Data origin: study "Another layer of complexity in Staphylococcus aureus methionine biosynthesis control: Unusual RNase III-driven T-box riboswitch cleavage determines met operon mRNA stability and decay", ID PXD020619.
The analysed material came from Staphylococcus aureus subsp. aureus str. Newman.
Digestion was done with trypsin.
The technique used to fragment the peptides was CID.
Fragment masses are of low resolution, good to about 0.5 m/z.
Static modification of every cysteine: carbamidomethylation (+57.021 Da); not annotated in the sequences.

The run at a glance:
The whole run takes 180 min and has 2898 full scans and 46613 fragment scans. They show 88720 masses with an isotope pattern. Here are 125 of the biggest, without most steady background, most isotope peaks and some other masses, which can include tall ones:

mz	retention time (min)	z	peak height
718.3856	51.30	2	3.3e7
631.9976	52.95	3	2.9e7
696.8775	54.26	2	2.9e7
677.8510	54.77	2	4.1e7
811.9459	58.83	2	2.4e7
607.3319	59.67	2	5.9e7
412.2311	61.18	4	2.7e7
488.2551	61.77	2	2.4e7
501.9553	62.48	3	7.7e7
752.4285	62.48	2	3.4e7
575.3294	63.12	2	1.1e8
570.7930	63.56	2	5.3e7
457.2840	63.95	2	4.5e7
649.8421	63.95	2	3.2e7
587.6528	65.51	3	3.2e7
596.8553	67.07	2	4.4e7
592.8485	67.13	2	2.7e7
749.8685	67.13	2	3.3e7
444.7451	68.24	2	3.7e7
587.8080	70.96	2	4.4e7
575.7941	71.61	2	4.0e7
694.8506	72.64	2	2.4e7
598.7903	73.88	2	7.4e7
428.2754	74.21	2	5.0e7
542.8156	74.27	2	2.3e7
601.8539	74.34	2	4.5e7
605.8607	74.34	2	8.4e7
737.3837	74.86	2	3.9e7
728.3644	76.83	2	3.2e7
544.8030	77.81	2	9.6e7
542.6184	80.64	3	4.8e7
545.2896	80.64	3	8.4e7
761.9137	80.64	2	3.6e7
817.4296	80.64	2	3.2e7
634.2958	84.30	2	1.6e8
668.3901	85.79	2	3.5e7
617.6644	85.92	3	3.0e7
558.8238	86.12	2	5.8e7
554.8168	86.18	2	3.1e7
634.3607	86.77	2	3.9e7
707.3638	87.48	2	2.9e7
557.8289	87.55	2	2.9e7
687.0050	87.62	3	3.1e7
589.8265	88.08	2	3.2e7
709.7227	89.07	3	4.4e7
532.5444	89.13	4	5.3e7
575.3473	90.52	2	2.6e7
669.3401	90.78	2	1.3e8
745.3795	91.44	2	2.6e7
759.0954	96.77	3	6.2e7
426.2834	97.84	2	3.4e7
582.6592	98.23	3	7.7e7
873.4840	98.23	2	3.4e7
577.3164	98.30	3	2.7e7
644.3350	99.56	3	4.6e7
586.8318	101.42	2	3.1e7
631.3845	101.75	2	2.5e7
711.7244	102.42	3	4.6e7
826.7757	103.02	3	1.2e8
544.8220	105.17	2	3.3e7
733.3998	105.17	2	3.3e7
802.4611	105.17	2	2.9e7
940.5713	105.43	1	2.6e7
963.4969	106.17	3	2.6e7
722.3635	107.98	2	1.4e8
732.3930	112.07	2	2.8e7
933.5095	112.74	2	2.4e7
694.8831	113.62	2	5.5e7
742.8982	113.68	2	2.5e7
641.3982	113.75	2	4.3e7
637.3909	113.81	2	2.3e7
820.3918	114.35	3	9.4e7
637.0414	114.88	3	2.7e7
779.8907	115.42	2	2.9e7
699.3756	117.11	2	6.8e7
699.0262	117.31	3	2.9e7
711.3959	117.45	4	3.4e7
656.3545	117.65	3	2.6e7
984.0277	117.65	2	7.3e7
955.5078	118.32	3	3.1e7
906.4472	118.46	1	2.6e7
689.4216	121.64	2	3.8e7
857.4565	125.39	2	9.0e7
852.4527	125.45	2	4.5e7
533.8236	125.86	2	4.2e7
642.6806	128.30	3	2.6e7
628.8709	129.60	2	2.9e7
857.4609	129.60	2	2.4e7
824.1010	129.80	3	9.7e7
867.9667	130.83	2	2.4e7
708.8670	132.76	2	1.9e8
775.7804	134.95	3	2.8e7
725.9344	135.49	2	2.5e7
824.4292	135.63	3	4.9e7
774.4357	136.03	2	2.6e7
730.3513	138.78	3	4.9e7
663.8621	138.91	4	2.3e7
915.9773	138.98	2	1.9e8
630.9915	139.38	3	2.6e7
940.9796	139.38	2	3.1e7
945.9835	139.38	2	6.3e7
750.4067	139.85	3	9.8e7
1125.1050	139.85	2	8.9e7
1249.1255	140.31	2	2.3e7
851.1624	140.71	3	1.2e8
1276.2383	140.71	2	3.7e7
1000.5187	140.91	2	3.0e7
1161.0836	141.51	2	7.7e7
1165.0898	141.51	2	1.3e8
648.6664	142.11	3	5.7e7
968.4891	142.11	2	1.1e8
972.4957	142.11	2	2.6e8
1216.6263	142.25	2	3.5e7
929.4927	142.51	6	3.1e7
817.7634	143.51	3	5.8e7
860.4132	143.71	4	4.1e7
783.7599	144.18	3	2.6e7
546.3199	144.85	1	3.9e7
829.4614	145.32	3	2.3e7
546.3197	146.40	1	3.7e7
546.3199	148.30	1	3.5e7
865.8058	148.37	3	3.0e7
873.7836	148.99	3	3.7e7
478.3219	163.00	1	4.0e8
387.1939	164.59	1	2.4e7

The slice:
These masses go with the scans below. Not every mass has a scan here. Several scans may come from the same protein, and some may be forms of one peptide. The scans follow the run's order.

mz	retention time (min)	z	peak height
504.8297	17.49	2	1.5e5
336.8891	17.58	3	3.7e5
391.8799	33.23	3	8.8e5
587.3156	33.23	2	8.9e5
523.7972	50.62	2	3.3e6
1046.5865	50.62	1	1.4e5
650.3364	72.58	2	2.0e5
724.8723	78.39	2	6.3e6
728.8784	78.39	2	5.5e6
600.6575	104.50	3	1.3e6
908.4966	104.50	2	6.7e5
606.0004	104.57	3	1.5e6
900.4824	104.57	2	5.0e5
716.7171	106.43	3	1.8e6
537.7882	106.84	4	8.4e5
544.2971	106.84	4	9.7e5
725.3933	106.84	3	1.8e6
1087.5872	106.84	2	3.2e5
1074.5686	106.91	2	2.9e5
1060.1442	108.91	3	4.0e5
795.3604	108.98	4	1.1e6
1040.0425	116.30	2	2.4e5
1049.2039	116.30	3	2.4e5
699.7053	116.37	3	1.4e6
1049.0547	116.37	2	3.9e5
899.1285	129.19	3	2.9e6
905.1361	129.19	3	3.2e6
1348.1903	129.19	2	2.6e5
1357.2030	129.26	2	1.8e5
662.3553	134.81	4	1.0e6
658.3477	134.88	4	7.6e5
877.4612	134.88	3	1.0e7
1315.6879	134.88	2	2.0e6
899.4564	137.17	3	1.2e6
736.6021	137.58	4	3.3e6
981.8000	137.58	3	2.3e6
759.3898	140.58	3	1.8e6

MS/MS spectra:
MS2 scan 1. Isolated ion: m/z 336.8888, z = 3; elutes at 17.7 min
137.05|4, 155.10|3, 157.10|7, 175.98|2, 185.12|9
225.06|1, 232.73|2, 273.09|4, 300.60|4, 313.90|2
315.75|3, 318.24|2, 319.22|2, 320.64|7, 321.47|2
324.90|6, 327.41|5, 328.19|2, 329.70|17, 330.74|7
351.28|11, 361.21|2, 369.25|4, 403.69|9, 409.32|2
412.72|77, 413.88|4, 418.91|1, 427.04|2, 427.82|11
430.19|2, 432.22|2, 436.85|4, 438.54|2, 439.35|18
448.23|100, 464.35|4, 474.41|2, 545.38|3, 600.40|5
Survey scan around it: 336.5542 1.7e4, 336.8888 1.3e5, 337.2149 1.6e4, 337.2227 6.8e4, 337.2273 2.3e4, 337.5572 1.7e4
Sequence: LASHK[Label:13C(6)15N(2)]LPVK[Label:13C(6)15N(2)]
Assignment confidence: near certain, 99%
Lower-ranked matches: n/a
Marked peaks: 155.10: y1; 157.10: a2; 185.12: b2; 232.73: y4²⁺; 329.70: b6²⁺; 351.28: y3; 403.69: y7-H2O²⁺; 412.72: y7²⁺; 427.82: b8²⁺; 439.35: y8-H2O²⁺; 448.23: y8²⁺; 464.35: y4; 545.38: b5; 600.40: y5

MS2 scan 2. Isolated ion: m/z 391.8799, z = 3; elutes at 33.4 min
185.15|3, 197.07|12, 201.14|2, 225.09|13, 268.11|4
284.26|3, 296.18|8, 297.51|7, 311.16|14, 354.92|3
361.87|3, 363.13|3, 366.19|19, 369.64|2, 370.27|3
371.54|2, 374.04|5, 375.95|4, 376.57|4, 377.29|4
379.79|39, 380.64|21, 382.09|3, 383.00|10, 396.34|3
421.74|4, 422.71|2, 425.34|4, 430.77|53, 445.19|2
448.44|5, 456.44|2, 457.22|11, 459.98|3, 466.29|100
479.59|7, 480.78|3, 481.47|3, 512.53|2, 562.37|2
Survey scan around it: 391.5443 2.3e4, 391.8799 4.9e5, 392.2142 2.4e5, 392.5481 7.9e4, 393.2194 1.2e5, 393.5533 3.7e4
Sequence: ELAEHPNVVR[Label:13C(6)15N(4)]
Assignment confidence: near certain, 99%
Lower-ranked matches: n/a
Marked peaks: 185.15: y1; 225.09: b2-H2O; 284.26: y2; 296.18: b3-H2O; 311.16: y8³⁺; 366.19: y6²⁺ or y3-NH3; 383.00: y3; 430.77: y7²⁺; 457.22: y8-H2O²⁺; 466.29: y8²⁺

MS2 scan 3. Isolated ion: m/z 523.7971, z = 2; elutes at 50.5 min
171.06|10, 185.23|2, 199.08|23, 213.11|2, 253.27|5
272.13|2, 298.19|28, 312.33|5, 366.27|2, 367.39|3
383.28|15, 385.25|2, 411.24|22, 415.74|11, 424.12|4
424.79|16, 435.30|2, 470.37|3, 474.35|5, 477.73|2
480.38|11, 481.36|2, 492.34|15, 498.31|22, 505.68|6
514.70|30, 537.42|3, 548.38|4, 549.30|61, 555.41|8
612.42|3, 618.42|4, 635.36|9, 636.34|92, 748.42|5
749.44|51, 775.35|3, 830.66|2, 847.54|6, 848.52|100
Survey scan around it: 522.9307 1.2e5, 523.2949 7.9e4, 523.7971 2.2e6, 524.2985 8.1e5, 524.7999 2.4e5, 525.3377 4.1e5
Sequence: VVVLSGGYSR[Label:13C(6)15N(4)]
Assignment confidence: near certain, 99%
Lower-ranked matches: n/a
Marked peaks: 171.06: a2; 185.23: y1; 199.08: b2; 272.13: y2; 298.19: b3; 366.27: y7-H2O²⁺; 383.28: a4; 411.24: b4; 415.74: y8-H2O²⁺; 424.79: y8²⁺; 435.30: y3; 470.37: a5; 480.38: b5-H2O; 492.34: y4; 498.31: b5; 514.70: p-H2O²⁺; 537.42: b6-H2O; 549.30: y5; 555.41: b6; 612.42: b7; 618.42: y6-H2O; 636.34: y6; 749.44: y7; 775.35: b8; 848.52: y8

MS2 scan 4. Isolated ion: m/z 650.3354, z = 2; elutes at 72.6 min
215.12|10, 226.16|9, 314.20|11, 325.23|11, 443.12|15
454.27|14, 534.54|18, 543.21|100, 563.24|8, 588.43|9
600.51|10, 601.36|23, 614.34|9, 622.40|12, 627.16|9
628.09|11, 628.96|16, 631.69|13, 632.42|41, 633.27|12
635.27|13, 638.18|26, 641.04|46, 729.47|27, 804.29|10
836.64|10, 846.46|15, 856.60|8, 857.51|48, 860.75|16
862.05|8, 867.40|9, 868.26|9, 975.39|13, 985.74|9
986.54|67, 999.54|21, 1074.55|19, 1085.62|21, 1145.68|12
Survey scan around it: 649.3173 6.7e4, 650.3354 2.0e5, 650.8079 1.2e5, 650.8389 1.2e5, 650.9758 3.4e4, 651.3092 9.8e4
Sequence: DVVEQQFEVAK[Label:13C(6)15N(2)]
Assignment confidence: near certain, 99%
Lower-ranked matches: n/a
Marked peaks: 215.12: b2; 226.16: y2; 314.20: b3; 325.23: y3; 443.12: b4; 454.27: y4; 543.21: y9²⁺; 601.36: y5; 641.04: p-H2O²⁺; 729.47: y6; 846.46: b7; 857.51: y7; 975.39: b8; 986.54: y8; 1074.55: b9; 1085.62: y9; 1145.68: b10

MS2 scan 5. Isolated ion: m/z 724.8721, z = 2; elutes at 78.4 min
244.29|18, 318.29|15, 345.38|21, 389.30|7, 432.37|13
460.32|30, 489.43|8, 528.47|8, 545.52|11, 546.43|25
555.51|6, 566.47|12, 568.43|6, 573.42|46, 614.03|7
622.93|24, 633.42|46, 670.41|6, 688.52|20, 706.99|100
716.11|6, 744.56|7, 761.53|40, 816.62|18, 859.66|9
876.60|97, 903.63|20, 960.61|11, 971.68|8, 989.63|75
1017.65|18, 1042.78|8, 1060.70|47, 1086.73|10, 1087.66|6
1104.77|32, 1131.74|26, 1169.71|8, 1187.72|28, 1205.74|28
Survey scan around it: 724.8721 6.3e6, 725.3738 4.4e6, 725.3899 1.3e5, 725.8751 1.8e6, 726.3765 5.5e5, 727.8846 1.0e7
Sequence: GFIAALDQSGGSTPK
Assignment confidence: near certain, 99%
Lower-ranked matches: n/a
Marked peaks: 244.29: y2; 318.29: b3; 345.38: y3; 389.30: b4; 432.37: y4; 460.32: b5; 489.43: y5; 528.47: y6-H2O; 545.52: a6; 546.43: y6; 555.51: b6-H2O; 566.47: y12²⁺; 573.42: b6; 614.03: y13-H2O²⁺; 622.93: y13²⁺; 633.42: y7; 670.41: b7-H2O; 688.52: b7; 716.11: p-H2O²⁺; 744.56: y8-NH3; 761.53: y8; 816.62: b8; 876.60: y9; 903.63: b9; 960.61: b10; 971.68: y10-H2O; 989.63: y10; 1017.65: b11; 1042.78: y11-H2O; 1060.70: y11; 1086.73: b12-H2O; 1104.77: b12; 1131.74: y12; 1187.72: b13-H2O; 1205.74: b13

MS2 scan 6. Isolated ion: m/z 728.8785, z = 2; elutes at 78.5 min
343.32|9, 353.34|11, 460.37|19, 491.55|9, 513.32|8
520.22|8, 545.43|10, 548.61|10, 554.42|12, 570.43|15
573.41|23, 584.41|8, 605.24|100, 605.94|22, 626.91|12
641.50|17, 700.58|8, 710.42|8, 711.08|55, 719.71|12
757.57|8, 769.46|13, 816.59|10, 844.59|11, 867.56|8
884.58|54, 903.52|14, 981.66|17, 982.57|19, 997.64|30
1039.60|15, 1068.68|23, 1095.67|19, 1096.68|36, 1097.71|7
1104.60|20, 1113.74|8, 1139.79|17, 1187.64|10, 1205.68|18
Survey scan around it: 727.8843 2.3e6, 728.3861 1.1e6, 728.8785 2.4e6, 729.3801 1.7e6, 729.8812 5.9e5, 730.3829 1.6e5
Against scan 5, the neutral mass is about 8.01 Da heavier. Recurring here: that scan's b5, b6, b8, b9, b12 and b13. Shifted by that mass: that scan's y3 to 353.34, y6 to 554.42, y7 to 641.50, y8 to 769.46, y9 to 884.58.
Sequence: GFIAALDQSGGSTPK[Label:13C(6)15N(2)]
Assignment confidence: near certain, 99%
Lower-ranked matches: n/a
Marked peaks: 353.34: y3; 460.37: b5; 545.43: a6; 554.42: y6; 570.43: y12²⁺; 573.41: b6; 626.91: y13²⁺; 641.50: y7; 700.58: y14²⁺; 769.46: y8; 816.59: b8; 867.56: y9-NH3; 884.58: y9; 903.52: b9; 997.64: y10; 1068.68: y11; 1104.60: b12; 1139.79: y12; 1187.64: b13-H2O; 1205.68: b13

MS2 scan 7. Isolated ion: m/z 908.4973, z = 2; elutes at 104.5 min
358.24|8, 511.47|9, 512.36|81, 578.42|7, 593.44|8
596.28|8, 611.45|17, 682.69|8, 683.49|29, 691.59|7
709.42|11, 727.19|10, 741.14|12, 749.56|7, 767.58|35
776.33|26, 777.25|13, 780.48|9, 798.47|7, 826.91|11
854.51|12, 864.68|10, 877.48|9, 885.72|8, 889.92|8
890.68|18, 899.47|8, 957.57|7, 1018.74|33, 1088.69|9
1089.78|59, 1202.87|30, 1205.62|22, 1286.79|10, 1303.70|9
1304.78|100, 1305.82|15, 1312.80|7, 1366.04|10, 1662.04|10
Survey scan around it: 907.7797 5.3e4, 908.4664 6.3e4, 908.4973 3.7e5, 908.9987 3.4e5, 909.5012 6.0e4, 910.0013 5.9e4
Sequence: YTADYLADK[Label:13C(6)15N(2)]GVVPFLK[Label:13C(6)15N(2)]
Assignment confidence: near certain, 99%
Lower-ranked matches: n/a
Marked peaks: 512.36: y4; 596.28: b5-H2O; 611.45: y5; 683.49: y12²⁺; 709.42: b6-H2O; 741.14: y13²⁺; 749.56: y7-H2O; 767.58: y7; 780.48: b7-H2O; 798.47: b7; 885.72: y8-H2O; 899.47: p-H2O²⁺; 1018.74: y9; 1088.69: b10-H2O; 1089.78: y10; 1202.87: y11; 1205.62: b11; 1286.79: b12-H2O; 1304.78: b12; 1305.82: b12 isotope; 1366.04: y12; 1662.04: b15

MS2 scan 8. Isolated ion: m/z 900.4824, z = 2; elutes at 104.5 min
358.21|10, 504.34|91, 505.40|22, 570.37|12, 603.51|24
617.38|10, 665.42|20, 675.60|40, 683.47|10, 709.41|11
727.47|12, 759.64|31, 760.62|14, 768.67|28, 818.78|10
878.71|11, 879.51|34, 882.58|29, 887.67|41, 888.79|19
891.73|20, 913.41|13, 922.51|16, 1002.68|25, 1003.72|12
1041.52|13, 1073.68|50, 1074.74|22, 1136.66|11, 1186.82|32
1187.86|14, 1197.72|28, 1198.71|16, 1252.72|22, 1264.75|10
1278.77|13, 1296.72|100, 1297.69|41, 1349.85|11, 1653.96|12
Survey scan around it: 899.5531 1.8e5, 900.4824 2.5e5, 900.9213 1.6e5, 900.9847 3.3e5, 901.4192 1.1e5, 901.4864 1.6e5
Compared with scan 7, the neutral mass is about 16.03 Da lighter. Shifted by that mass, divided by the ion's charge: scan 7's y9 to 1002.68, y10 to 1073.68, y11 to 1186.82, y12 to 1349.85, y12²⁺ to 675.60.
Sequence: YTADYLADKGVVPFLK
Assignment confidence: near certain, 99%
Lower-ranked matches: n/a
Marked peaks: 504.34: y4; 505.40: y4 isotope; 603.51: y5; 675.60: y12²⁺; 709.41: b6-H2O; 727.47: b6; 759.64: y7; 760.62: y7 isotope; 768.67: y14²⁺; 887.67: y8; 888.79: y8 isotope; 891.73: p-H2O²⁺; 913.41: b8; 1002.68: y9; 1003.72: y9 isotope; 1041.52: b9; 1073.68: y10; 1074.74: y10 isotope; 1186.82: y11; 1187.86: y11 isotope; 1197.72: b11; 1198.71: b11 isotope; 1278.77: b12-H2O; 1296.72: b12; 1297.69: b12 isotope; 1349.85: y12; 1653.96: b15

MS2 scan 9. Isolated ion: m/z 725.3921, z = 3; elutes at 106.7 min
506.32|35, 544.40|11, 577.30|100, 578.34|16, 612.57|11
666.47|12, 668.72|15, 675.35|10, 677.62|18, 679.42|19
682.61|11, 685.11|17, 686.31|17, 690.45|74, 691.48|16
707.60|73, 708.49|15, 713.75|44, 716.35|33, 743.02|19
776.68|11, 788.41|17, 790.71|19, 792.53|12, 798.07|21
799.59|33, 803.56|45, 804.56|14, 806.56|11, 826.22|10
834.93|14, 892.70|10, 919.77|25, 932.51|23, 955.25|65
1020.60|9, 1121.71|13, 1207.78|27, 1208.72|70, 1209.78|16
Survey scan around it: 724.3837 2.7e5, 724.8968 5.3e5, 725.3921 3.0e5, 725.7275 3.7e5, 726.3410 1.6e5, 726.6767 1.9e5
Sequence: EK[Label:13C(6)15N(2)]ANELLK[Label:13C(6)15N(2)]DNAELIASFSR[Label:13C(6)15N(4)]
Assignment confidence: near certain, 99%
Lower-ranked matches: n/a
Marked peaks: 506.32: y4; 577.30: y5; 578.34: y5 isotope; 675.35: b6-H2O; 677.62: b12-H2O²⁺; 682.61: y18³⁺; 685.11: y12²⁺; 690.45: y6; 691.48: y6 isotope; 743.02: b13²⁺; 788.41: b7-H2O; 790.71: b14-H2O²⁺; 798.07: y14²⁺; 799.59: b14²⁺; 803.56: y7; 804.56: y7 isotope; 806.56: b7; 826.22: b15-H2O²⁺; 834.93: b15²⁺; 919.77: y16²⁺; 932.51: y8; 955.25: y17²⁺

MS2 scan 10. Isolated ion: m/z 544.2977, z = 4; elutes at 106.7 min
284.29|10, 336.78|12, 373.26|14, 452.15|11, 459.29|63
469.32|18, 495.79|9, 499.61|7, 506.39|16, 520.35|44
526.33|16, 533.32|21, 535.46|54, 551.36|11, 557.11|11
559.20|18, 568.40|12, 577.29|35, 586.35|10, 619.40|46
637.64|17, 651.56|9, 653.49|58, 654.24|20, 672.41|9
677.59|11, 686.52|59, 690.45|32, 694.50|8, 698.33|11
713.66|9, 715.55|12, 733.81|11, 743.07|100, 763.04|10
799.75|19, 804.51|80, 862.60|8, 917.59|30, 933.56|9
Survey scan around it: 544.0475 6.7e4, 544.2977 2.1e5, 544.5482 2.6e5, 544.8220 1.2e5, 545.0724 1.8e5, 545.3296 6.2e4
The same neutral mass as scan 9, in a different charge state and at about the same time. The peaks in common include scan 9's b13²⁺, b14²⁺, y4, y5 and y6.
Sequence: EK[Label:13C(6)15N(2)]ANELLK[Label:13C(6)15N(2)]DNAELIASFSR[Label:13C(6)15N(4)]
Assignment confidence: very likely, 85%
Lower-ranked matches: n/a
Marked peaks: 495.79: b13³⁺; 506.39: y4; 520.35: b9-H2O²⁺; 557.11: b15³⁺; 559.20: y10²⁺ or y5-H2O; 577.29: y5; 586.35: b10²⁺ or b16³⁺; 672.41: y6-H2O; 677.59: b12-H2O²⁺; 686.52: b12²⁺; 690.45: y6; 743.07: b13²⁺; 799.75: b14²⁺; 862.60: y15²⁺

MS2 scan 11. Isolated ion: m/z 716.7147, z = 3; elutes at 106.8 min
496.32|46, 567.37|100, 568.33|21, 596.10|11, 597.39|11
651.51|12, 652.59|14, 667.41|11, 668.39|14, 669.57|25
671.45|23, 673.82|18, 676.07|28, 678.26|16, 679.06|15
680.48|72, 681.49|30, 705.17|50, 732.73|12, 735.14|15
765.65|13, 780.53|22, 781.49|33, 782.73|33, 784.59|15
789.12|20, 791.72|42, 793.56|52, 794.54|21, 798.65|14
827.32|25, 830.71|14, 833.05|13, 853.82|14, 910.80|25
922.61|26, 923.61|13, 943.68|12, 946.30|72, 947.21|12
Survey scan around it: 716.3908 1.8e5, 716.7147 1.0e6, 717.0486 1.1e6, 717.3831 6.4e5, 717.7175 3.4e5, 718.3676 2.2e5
Sequence: EKANELLKDNAELIASFSR
Assignment confidence: near certain, 99%
Lower-ranked matches: n/a
Marked peaks: 496.32: y4; 567.37: y5; 568.33: y5 isotope; 668.39: b6-NH3; 669.57: b12-H2O²⁺; 676.07: y12²⁺; 680.48: y6; 681.49: y6 isotope; 732.73: y13²⁺; 735.14: b13²⁺; 781.49: b7-NH3; 782.73: b14-H2O²⁺; 789.12: y14²⁺; 791.72: b14²⁺; 793.56: y7; 794.54: y7 isotope; 827.32: b15²⁺; 853.82: y15²⁺; 910.80: y16²⁺; 922.61: y8; 923.61: y8 isotope; 946.30: y17²⁺

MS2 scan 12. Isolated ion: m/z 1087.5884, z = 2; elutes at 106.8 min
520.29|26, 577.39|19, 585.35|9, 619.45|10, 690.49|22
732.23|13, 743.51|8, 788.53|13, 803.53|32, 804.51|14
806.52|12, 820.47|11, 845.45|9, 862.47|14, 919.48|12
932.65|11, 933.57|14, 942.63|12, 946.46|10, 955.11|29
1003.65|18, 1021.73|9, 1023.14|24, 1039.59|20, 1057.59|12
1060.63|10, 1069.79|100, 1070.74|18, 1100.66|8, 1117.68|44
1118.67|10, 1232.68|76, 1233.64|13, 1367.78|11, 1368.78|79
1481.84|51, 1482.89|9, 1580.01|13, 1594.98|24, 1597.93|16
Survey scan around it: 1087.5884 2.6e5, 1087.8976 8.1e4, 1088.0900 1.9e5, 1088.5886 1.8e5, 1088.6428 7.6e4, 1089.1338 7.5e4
The same neutral mass as scan 10, in a different charge state and at about the same time. The peaks in common include scan 10's y5, y6 and y15²⁺.
Sequence: EK[Label:13C(6)15N(2)]ANELLK[Label:13C(6)15N(2)]DNAELIASFSR[Label:13C(6)15N(4)]
Assignment confidence: near certain, 99%
Lower-ranked matches: n/a
Marked peaks: 577.39: y5; 690.49: y6; 788.53: b7-H2O; 803.53: y7; 804.51: y7 isotope; 806.52: b7; 862.47: y15²⁺; 919.48: y16²⁺; 932.65: y8; 942.63: b8; 955.11: y17²⁺; 1003.65: y9; 1023.14: y18²⁺; 1039.59: b9-H2O; 1057.59: b9; 1100.66: y10-NH3; 1117.68: y10; 1118.67: y10 isotope; 1232.68: y11; 1233.64: y11 isotope; 1368.78: y12; 1481.84: y13; 1482.89: y13 isotope; 1580.01: b14-H2O; 1594.98: y14; 1597.93: b14

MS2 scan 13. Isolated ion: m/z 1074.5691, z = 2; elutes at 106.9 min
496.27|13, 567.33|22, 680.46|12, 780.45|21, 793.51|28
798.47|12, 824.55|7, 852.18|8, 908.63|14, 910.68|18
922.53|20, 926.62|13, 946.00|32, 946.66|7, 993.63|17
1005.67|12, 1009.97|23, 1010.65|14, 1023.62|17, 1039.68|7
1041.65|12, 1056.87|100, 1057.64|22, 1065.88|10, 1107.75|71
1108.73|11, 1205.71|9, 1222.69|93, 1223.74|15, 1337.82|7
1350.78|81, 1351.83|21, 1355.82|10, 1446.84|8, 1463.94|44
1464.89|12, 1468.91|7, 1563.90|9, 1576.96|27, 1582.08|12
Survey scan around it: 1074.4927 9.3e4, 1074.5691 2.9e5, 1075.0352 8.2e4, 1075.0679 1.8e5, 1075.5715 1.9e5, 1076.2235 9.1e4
Same neutral mass as scan 11, at another charge and at about the same time. Recurring here: scan 11's y4, y5, y6, y7, y8, y16²⁺ and y17²⁺.
Sequence: EKANELLKDNAELIASFSR
Assignment confidence: near certain, 99%
Lower-ranked matches: n/a
Marked peaks: 496.27: y4; 567.33: y5; 680.46: y6; 780.45: b7-H2O; 793.51: y7; 798.47: b7; 908.63: b8-H2O; 910.68: y16²⁺; 922.53: y8; 926.62: b8; 946.00: y17²⁺; 993.63: y9; 1009.97: y18²⁺; 1023.62: b9-H2O; 1041.65: b9; 1065.88: p-H2O²⁺; 1107.75: y10; 1108.73: y10 isotope; 1205.71: y11-NH3; 1222.69: y11; 1223.74: y11 isotope; 1337.82: b12-H2O; 1350.78: y12; 1351.83: y12 isotope; 1355.82: b12; 1446.84: y13-NH3; 1463.94: y13; 1464.89: y13 isotope; 1468.91: b13; 1563.90: b14-H2O; 1576.96: y14

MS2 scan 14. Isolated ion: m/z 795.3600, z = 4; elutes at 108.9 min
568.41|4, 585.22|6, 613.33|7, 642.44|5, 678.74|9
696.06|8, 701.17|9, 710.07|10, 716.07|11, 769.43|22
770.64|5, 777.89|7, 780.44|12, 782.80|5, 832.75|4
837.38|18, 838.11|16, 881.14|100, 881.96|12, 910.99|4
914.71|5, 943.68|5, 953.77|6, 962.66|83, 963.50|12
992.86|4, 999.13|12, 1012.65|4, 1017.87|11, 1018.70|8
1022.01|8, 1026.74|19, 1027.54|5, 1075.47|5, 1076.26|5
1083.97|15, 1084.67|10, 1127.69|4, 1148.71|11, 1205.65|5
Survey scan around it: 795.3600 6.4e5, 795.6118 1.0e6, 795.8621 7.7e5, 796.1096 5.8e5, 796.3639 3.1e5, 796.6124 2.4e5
Sequence: ALK[Label:13C(6)15N(2)]EYGVNEDQYSNEDEMFQLVHDMR[Label:13C(6)15N(4)]
Assignment confidence: near certain, 99%
Lower-ranked matches: n/a
Marked peaks: 568.41: y4; 613.33: b5; 710.07: b12²⁺; 716.07: y11²⁺; 769.43: b7; 780.44: y6; 837.38: y13²⁺ or y20³⁺; 881.14: y14²⁺; 962.66: y15²⁺; 999.13: y24³⁺ or b25³⁺; 1012.65: b9; 1026.74: y16²⁺; 1083.97: y17²⁺; 1148.71: y18²⁺; 1205.65: y19²⁺

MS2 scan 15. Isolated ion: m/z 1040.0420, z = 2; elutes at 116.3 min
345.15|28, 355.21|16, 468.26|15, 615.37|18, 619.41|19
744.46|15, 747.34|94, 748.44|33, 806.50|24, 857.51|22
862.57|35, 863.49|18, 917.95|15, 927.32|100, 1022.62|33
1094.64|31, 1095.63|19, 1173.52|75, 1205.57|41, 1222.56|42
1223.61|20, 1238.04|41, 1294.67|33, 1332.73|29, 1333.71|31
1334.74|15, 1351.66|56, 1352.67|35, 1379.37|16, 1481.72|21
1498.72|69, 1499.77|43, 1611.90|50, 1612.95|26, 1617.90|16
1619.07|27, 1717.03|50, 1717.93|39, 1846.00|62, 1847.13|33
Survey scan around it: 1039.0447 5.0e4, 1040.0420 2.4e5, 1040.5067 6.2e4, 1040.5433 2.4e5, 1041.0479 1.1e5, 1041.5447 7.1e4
Sequence: ILGAILFEQTMDREVESK
Assignment confidence: near certain, 99%
Lower-ranked matches: n/a
Marked peaks: 345.15: y3-H2O; 355.21: b4; 468.26: b5; 747.34: y6; 748.44: y6 isotope; 806.50: y13²⁺; 857.51: b8; 862.57: y7; 863.49: y7 isotope; 917.95: y16-H2O²⁺; 927.32: y16²⁺; 1094.64: y9; 1095.63: y9 isotope; 1222.56: y10; 1223.61: y10 isotope; 1332.73: b12; 1351.66: y11; 1352.67: y11 isotope; 1481.72: y12-NH3; 1498.72: y12; 1499.77: y12 isotope; 1611.90: y13; 1612.95: y13 isotope; 1617.90: b14; 1717.03: b15; 1717.93: b15 isotope; 1846.00: b16; 1847.13: b16 isotope

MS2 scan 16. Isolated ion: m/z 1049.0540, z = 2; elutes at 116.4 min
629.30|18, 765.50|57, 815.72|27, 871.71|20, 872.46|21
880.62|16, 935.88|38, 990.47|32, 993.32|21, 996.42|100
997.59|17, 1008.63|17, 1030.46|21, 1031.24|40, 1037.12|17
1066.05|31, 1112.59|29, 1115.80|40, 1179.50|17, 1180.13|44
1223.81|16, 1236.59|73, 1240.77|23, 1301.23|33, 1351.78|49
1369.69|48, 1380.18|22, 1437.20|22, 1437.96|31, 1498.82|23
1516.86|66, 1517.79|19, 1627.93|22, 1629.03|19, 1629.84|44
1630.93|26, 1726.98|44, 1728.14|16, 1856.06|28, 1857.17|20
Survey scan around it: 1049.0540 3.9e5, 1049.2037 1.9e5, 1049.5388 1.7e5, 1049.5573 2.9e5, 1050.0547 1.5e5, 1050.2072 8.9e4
Against scan 15, this peptide measures about 18.02 Da heavier. Moved by the same mass: scan 15's y6 to 765.50, y7 to 880.62, y9 to 1112.59, y10 to 1240.77, y11 to 1369.69.
Sequence: ILGAILFEQTMDR[Label:13C(6)15N(4)]EVESK[Label:13C(6)15N(2)]
Assignment confidence: near certain, 99%
Lower-ranked matches: n/a
Marked peaks: 765.50: y6; 815.72: y13²⁺; 880.62: y7; 935.88: y16²⁺; 1112.59: y9; 1240.77: y10; 1369.69: y11; 1498.82: b13; 1516.86: y12; 1517.79: y12 isotope; 1627.93: b14; 1629.03: b14 isotope; 1629.84: y13; 1630.93: y13 isotope; 1726.98: b15; 1728.14: b15 isotope; 1856.06: b16; 1857.17: b16 isotope

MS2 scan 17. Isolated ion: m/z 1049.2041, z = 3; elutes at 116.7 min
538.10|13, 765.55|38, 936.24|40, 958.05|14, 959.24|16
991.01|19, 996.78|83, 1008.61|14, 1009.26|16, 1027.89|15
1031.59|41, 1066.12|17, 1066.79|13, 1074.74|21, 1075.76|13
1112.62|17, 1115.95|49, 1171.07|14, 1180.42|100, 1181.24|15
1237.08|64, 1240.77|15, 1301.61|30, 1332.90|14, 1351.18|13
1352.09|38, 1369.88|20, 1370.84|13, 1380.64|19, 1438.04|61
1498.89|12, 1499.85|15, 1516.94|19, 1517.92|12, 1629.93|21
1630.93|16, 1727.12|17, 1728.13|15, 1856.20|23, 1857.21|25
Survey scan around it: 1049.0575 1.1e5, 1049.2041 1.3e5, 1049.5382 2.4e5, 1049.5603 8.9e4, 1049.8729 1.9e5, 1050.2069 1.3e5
Sequence: not identified

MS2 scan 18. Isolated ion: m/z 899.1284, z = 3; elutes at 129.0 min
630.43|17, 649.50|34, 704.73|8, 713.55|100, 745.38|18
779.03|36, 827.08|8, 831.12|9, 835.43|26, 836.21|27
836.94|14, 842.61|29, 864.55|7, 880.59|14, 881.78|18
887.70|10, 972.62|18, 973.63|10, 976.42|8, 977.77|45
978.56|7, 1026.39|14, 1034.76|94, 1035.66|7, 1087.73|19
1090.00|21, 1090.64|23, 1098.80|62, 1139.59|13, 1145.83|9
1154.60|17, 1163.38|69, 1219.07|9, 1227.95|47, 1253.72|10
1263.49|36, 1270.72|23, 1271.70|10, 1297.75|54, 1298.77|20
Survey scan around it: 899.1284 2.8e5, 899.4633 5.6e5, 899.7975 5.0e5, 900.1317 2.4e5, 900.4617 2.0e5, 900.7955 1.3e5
Sequence: GLAEEQNGVQLMKPIDNLDNLLDR
Assignment confidence: near certain, 99%
Lower-ranked matches: n/a
Marked peaks: 630.43: y5; 649.50: y11²⁺; 713.55: y12²⁺; 745.38: y6; 779.03: y13²⁺; 835.43: y14²⁺; 842.61: y22³⁺; 880.59: b9-H2O or y23³⁺; 972.62: y8; 973.63: y8 isotope; 976.42: b18²⁺; 977.77: y17²⁺; 1034.76: y18²⁺; 1087.73: y9; 1090.64: b20²⁺; 1098.80: y19²⁺; 1139.59: b11; 1163.38: y20²⁺; 1227.95: y21²⁺; 1263.49: y22²⁺; 1270.72: b12; 1271.70: b12 isotope; 1297.75: y11; 1298.77: y11 isotope

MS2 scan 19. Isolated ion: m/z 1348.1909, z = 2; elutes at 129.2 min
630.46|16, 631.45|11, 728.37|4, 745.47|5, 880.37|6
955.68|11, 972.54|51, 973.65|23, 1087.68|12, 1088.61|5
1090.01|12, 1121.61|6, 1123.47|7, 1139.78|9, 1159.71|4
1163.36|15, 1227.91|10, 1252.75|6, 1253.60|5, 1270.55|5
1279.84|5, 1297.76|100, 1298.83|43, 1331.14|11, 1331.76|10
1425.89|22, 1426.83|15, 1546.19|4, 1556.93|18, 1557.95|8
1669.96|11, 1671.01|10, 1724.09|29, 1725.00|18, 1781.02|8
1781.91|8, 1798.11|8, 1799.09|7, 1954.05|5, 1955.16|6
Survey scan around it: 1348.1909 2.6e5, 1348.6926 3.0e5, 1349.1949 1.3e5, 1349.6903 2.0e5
The same neutral mass as scan 18, in a different charge state and at about the same time. Recurring here: scan 18's b11, y5, y6, y8, y9, y11, y20²⁺ and y21²⁺.
Sequence: GLAEEQNGVQLMKPIDNLDNLLDR
Assignment confidence: near certain, 99%
Lower-ranked matches: n/a
Marked peaks: 630.46: y5; 728.37: y6-NH3; 745.47: y6; 955.68: y8-NH3; 972.54: y8; 973.65: y8 isotope; 1087.68: y9; 1088.61: y9 isotope; 1121.61: b11-H2O; 1139.78: b11; 1163.36: y20²⁺; 1227.91: y21²⁺; 1252.75: b12-H2O; 1279.84: y11-H2O; 1297.76: y11; 1298.83: y11 isotope; 1425.89: y12; 1426.83: y12 isotope; 1556.93: y13; 1557.95: y13 isotope; 1669.96: y14; 1671.01: y14 isotope; 1724.09: b16; 1725.00: b16 isotope; 1781.02: y15-NH3; 1781.91: y15-NH3 isotope; 1798.11: y15; 1799.09: y15 isotope; 1954.05: y17; 1955.16: y17 isotope

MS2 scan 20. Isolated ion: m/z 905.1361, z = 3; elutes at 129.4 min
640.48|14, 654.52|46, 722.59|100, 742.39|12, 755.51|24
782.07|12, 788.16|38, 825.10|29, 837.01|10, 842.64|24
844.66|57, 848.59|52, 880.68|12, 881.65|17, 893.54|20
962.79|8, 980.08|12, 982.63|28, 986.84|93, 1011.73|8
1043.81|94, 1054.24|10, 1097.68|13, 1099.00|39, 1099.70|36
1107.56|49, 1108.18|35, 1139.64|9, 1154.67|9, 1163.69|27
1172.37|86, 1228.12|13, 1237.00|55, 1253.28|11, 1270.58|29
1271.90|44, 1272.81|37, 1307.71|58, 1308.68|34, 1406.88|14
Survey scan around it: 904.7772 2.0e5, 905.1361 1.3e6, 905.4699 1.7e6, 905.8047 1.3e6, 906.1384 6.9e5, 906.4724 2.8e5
Relative to scan 19, the neutral mass is about 18.02 Da heavier. Recurring here: that scan's b11. Shifted by that mass, divided by the ion's charge: scan 19's y20²⁺ to 1172.37, y21²⁺ to 1237.00.
Sequence: GLAEEQNGVQLMK[Label:13C(6)15N(2)]PIDNLDNLLDR[Label:13C(6)15N(4)]
Assignment confidence: near certain, 99%
Lower-ranked matches: n/a
Marked peaks: 640.48: y5; 654.52: y11²⁺; 722.59: y12²⁺; 742.39: b7; 755.51: y6; 782.07: y20³⁺; 788.16: y13²⁺; 825.10: y21³⁺; 844.66: y14²⁺; 848.59: y22³⁺; 980.08: b18²⁺; 982.63: y8; 986.84: y17²⁺; 1043.81: y18²⁺; 1097.68: y9; 1107.56: y19²⁺; 1139.64: b11; 1172.37: y20²⁺; 1237.00: y21²⁺; 1270.58: b12; 1307.71: y11; 1308.68: y11 isotope; 1406.88: b13

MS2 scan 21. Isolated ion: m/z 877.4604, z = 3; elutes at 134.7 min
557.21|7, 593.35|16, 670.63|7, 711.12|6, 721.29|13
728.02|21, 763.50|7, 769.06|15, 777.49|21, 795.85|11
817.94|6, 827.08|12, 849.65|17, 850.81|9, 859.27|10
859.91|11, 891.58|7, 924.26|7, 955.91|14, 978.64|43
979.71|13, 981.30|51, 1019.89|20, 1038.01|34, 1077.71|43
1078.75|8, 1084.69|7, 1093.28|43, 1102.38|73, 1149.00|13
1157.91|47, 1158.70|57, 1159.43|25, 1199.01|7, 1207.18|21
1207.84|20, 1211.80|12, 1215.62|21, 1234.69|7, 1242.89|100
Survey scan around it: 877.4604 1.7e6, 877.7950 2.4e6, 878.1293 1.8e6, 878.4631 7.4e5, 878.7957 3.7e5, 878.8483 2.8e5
Sequence: SNILELNEQGIKDVVEQQFEVAK
Assignment confidence: near certain, 99%
Lower-ranked matches: n/a
Marked peaks: 557.21: b5; 593.35: y5; 721.29: y6; 728.02: b13²⁺; 777.49: b14²⁺; 795.85: y14²⁺; 827.08: b15²⁺; 849.65: y7; 850.81: y7 isotope; 859.91: y15²⁺; 891.58: b16²⁺; 924.26: y16²⁺; 955.91: b17²⁺; 978.64: y8; 979.71: y8 isotope; 981.30: y17²⁺; 1019.89: b18²⁺; 1038.01: y18²⁺; 1077.71: y9; 1078.75: y9 isotope; 1093.28: b19²⁺; 1102.38: y19²⁺; 1149.00: b20-H2O²⁺; 1157.91: b20²⁺; 1158.70: y20²⁺; 1207.18: b21²⁺; 1211.80: b11; 1215.62: y21²⁺; 1242.89: b22²⁺

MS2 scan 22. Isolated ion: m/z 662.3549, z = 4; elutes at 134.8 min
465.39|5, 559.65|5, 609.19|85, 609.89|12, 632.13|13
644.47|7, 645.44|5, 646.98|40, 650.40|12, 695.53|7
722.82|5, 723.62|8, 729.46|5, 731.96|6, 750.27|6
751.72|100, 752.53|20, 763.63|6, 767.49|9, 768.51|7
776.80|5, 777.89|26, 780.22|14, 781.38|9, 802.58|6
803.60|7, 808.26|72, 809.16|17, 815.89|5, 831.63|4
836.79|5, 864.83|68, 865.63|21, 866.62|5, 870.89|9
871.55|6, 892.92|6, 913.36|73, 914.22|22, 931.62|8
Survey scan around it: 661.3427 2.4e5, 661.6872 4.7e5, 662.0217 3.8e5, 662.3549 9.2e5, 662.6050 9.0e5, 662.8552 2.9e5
Sequence: no confident match

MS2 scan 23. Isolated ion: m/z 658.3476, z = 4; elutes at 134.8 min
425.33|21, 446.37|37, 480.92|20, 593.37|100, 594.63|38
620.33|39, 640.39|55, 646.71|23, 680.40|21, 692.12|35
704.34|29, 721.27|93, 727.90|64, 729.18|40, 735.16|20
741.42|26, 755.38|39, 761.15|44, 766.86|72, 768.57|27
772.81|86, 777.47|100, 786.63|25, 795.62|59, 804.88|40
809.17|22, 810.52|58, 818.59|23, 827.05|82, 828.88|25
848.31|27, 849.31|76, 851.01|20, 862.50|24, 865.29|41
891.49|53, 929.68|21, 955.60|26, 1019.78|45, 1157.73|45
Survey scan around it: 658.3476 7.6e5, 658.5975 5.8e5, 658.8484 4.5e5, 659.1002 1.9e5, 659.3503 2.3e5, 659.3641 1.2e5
Same neutral mass as scan 21, in a different charge state and at about the same time. Recurring here: that scan's b16²⁺, b17²⁺, b18²⁺, b20²⁺, y5, y6, y7 and y14²⁺.
Sequence: SNILELNEQGIKDVVEQQFEVAK
Assignment confidence: near certain, 99%
Lower-ranked matches: n/a
Marked peaks: 425.33: y7²⁺; 446.37: y4; 593.37: y5; 646.71: y11²⁺; 692.12: y18³⁺; 704.34: y6-NH3; 721.27: y6; 727.90: b13²⁺; 735.16: y19³⁺; 766.86: y13²⁺; 768.57: b14-H2O²⁺; 772.81: y20³⁺; 777.47: b14²⁺; 786.63: y14-H2O²⁺; 795.62: y14²⁺; 810.52: y21³⁺; 827.05: b15²⁺; 849.31: y7; 891.49: b16²⁺; 955.60: b17²⁺; 1019.78: b18²⁺; 1157.73: b20²⁺

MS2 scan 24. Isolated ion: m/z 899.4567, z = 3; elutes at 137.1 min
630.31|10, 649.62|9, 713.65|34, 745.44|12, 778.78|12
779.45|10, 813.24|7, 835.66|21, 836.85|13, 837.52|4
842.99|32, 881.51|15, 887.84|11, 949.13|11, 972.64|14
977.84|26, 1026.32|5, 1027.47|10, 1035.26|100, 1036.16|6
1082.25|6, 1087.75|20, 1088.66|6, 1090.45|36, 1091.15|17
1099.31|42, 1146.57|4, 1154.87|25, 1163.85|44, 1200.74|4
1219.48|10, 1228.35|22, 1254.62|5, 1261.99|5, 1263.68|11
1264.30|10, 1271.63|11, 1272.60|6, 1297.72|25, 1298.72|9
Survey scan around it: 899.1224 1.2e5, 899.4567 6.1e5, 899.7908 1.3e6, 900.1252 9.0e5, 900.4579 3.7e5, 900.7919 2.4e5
Compared with scan 19, the neutral mass is about 0.98 Da heavier. The peaks in common include that scan's y5, y6, y8, y11, y20²⁺ and y21²⁺.
Sequence: GLAEEQN[Deamidated]GVQLMKPIDNLDNLLDR
Assignment confidence: very likely, 95%
Lower-ranked matches: n/a
Marked peaks: 630.31: y5; 649.62: y11²⁺; 713.65: y12²⁺; 745.44: y6; 778.78: y13²⁺; 835.66: y14²⁺; 842.99: y22³⁺; 881.51: b9-H2O; 949.13: y16²⁺; 972.64: y8; 977.84: y17²⁺; 1027.47: b10; 1035.26: y18²⁺; 1082.25: b20-H2O²⁺; 1091.15: b20²⁺; 1099.31: y19²⁺; 1154.87: y20-H2O²⁺; 1163.85: y20²⁺; 1200.74: y10; 1228.35: y21²⁺; 1261.99: b23²⁺; 1263.68: y22²⁺; 1271.63: b12; 1272.60: b12 isotope; 1297.72: y11; 1298.72: y11 isotope

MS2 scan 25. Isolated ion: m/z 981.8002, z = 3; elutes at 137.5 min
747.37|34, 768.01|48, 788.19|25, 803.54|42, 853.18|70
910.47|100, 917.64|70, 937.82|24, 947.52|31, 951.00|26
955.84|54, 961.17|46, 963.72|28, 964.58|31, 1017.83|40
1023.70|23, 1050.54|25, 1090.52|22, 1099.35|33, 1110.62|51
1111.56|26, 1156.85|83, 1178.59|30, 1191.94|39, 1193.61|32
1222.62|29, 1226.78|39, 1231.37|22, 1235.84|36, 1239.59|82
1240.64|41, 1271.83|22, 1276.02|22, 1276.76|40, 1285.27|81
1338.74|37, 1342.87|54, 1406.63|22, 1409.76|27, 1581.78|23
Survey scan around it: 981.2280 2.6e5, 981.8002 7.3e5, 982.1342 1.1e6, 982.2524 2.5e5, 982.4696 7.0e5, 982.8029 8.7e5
Sequence: ADQSKEEFDKALGDAVESIYDASVNKN
Assignment confidence: near certain, 99%
Lower-ranked matches: n/a
Marked peaks: 747.37: y7; 768.01: b14²⁺; 803.54: b15²⁺; 853.18: b16²⁺; 910.47: y8; 917.64: b17²⁺; 937.82: b26³⁺; 947.52: y18²⁺; 961.17: b18²⁺; 1017.83: b19²⁺; 1023.70: y9; 1050.54: b9; 1099.35: b20²⁺; 1110.62: y10; 1111.56: y10 isotope; 1156.85: b21²⁺; 1178.59: b10; 1191.94: b22²⁺; 1222.62: y11-NH3; 1226.78: b23-H2O²⁺; 1235.84: b23²⁺; 1239.59: y11; 1240.64: y11 isotope; 1271.83: y23²⁺; 1285.27: b24²⁺; 1338.74: y12; 1406.63: b26²⁺; 1409.76: y13; 1581.78: y15

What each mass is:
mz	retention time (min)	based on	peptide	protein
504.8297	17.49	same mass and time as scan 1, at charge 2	LASHK[Label:13C(6)15N(2)]LPVK[Label:13C(6)15N(2)]	rplP
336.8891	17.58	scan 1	LASHK[Label:13C(6)15N(2)]LPVK[Label:13C(6)15N(2)]	rplP
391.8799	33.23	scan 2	ELAEHPNVVR[Label:13C(6)15N(4)]	fda
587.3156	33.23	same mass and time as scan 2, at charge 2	ELAEHPNVVR[Label:13C(6)15N(4)]	fda
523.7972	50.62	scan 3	VVVLSGGYSR[Label:13C(6)15N(4)]	fda
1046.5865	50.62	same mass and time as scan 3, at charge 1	VVVLSGGYSR[Label:13C(6)15N(4)]	fda
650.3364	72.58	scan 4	DVVEQQFEVAK[Label:13C(6)15N(2)]	fda
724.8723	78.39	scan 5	GFIAALDQSGGSTPK	fda
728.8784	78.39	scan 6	GFIAALDQSGGSTPK[Label:13C(6)15N(2)]	fda
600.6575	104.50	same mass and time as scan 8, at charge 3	YTADYLADKGVVPFLK	fda
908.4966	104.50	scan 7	YTADYLADK[Label:13C(6)15N(2)]GVVPFLK[Label:13C(6)15N(2)]	fda
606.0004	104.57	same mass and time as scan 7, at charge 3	YTADYLADK[Label:13C(6)15N(2)]GVVPFLK[Label:13C(6)15N(2)]	fda
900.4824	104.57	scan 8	YTADYLADKGVVPFLK	fda
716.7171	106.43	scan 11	EKANELLKDNAELIASFSR	fda
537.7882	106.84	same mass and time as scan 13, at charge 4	EKANELLKDNAELIASFSR	fda
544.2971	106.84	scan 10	EK[Label:13C(6)15N(2)]ANELLK[Label:13C(6)15N(2)]DNAELIASFSR[Label:13C(6)15N(4)]	fda
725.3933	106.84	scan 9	EK[Label:13C(6)15N(2)]ANELLK[Label:13C(6)15N(2)]DNAELIASFSR[Label:13C(6)15N(4)]	fda
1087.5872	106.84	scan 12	EK[Label:13C(6)15N(2)]ANELLK[Label:13C(6)15N(2)]DNAELIASFSR[Label:13C(6)15N(4)]	fda
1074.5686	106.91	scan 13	EKANELLKDNAELIASFSR	fda
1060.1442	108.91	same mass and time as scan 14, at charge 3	ALK[Label:13C(6)15N(2)]EYGVNEDQYSNEDEMFQLVHDMR[Label:13C(6)15N(4)]	fda
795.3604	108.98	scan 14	ALK[Label:13C(6)15N(2)]EYGVNEDQYSNEDEMFQLVHDMR[Label:13C(6)15N(4)]	fda
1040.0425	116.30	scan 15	ILGAILFEQTMDREVESK	fda
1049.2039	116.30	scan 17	not assigned	-
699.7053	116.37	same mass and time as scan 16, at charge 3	ILGAILFEQTMDR[Label:13C(6)15N(4)]EVESK[Label:13C(6)15N(2)]	fda
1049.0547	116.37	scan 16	ILGAILFEQTMDR[Label:13C(6)15N(4)]EVESK[Label:13C(6)15N(2)]	fda
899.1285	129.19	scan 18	GLAEEQNGVQLMKPIDNLDNLLDR	fda
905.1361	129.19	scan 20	GLAEEQNGVQLMK[Label:13C(6)15N(2)]PIDNLDNLLDR[Label:13C(6)15N(4)]	fda
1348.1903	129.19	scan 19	GLAEEQNGVQLMKPIDNLDNLLDR	fda
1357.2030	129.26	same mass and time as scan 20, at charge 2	GLAEEQNGVQLMK[Label:13C(6)15N(2)]PIDNLDNLLDR[Label:13C(6)15N(4)]	fda
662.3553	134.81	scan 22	not assigned	-
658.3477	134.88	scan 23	SNILELNEQGIKDVVEQQFEVAK	fda
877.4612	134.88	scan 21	SNILELNEQGIKDVVEQQFEVAK	fda
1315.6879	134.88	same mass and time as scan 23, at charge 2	SNILELNEQGIKDVVEQQFEVAK	fda
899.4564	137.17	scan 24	GLAEEQN[Deamidated]GVQLMKPIDNLDNLLDR	fda
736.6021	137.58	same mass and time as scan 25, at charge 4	ADQSKEEFDKALGDAVESIYDASVNKN	fda
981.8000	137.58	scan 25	ADQSKEEFDKALGDAVESIYDASVNKN	fda
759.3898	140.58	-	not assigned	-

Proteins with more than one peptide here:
- Scans 2, 3, 4, 5, 6, 7, 8, 9, 10, 11, 12, 13, 14, 15, 16, 18, 19, 20, 21, 23, 24 and 25: 11 peptides of Fructose-bisphosphate aldolase class 1 (fda, A6QK93). These scans cover residues 14-54, 68-101, 105-128, 141-163, 224-262 and 270-296 of its 296 residues.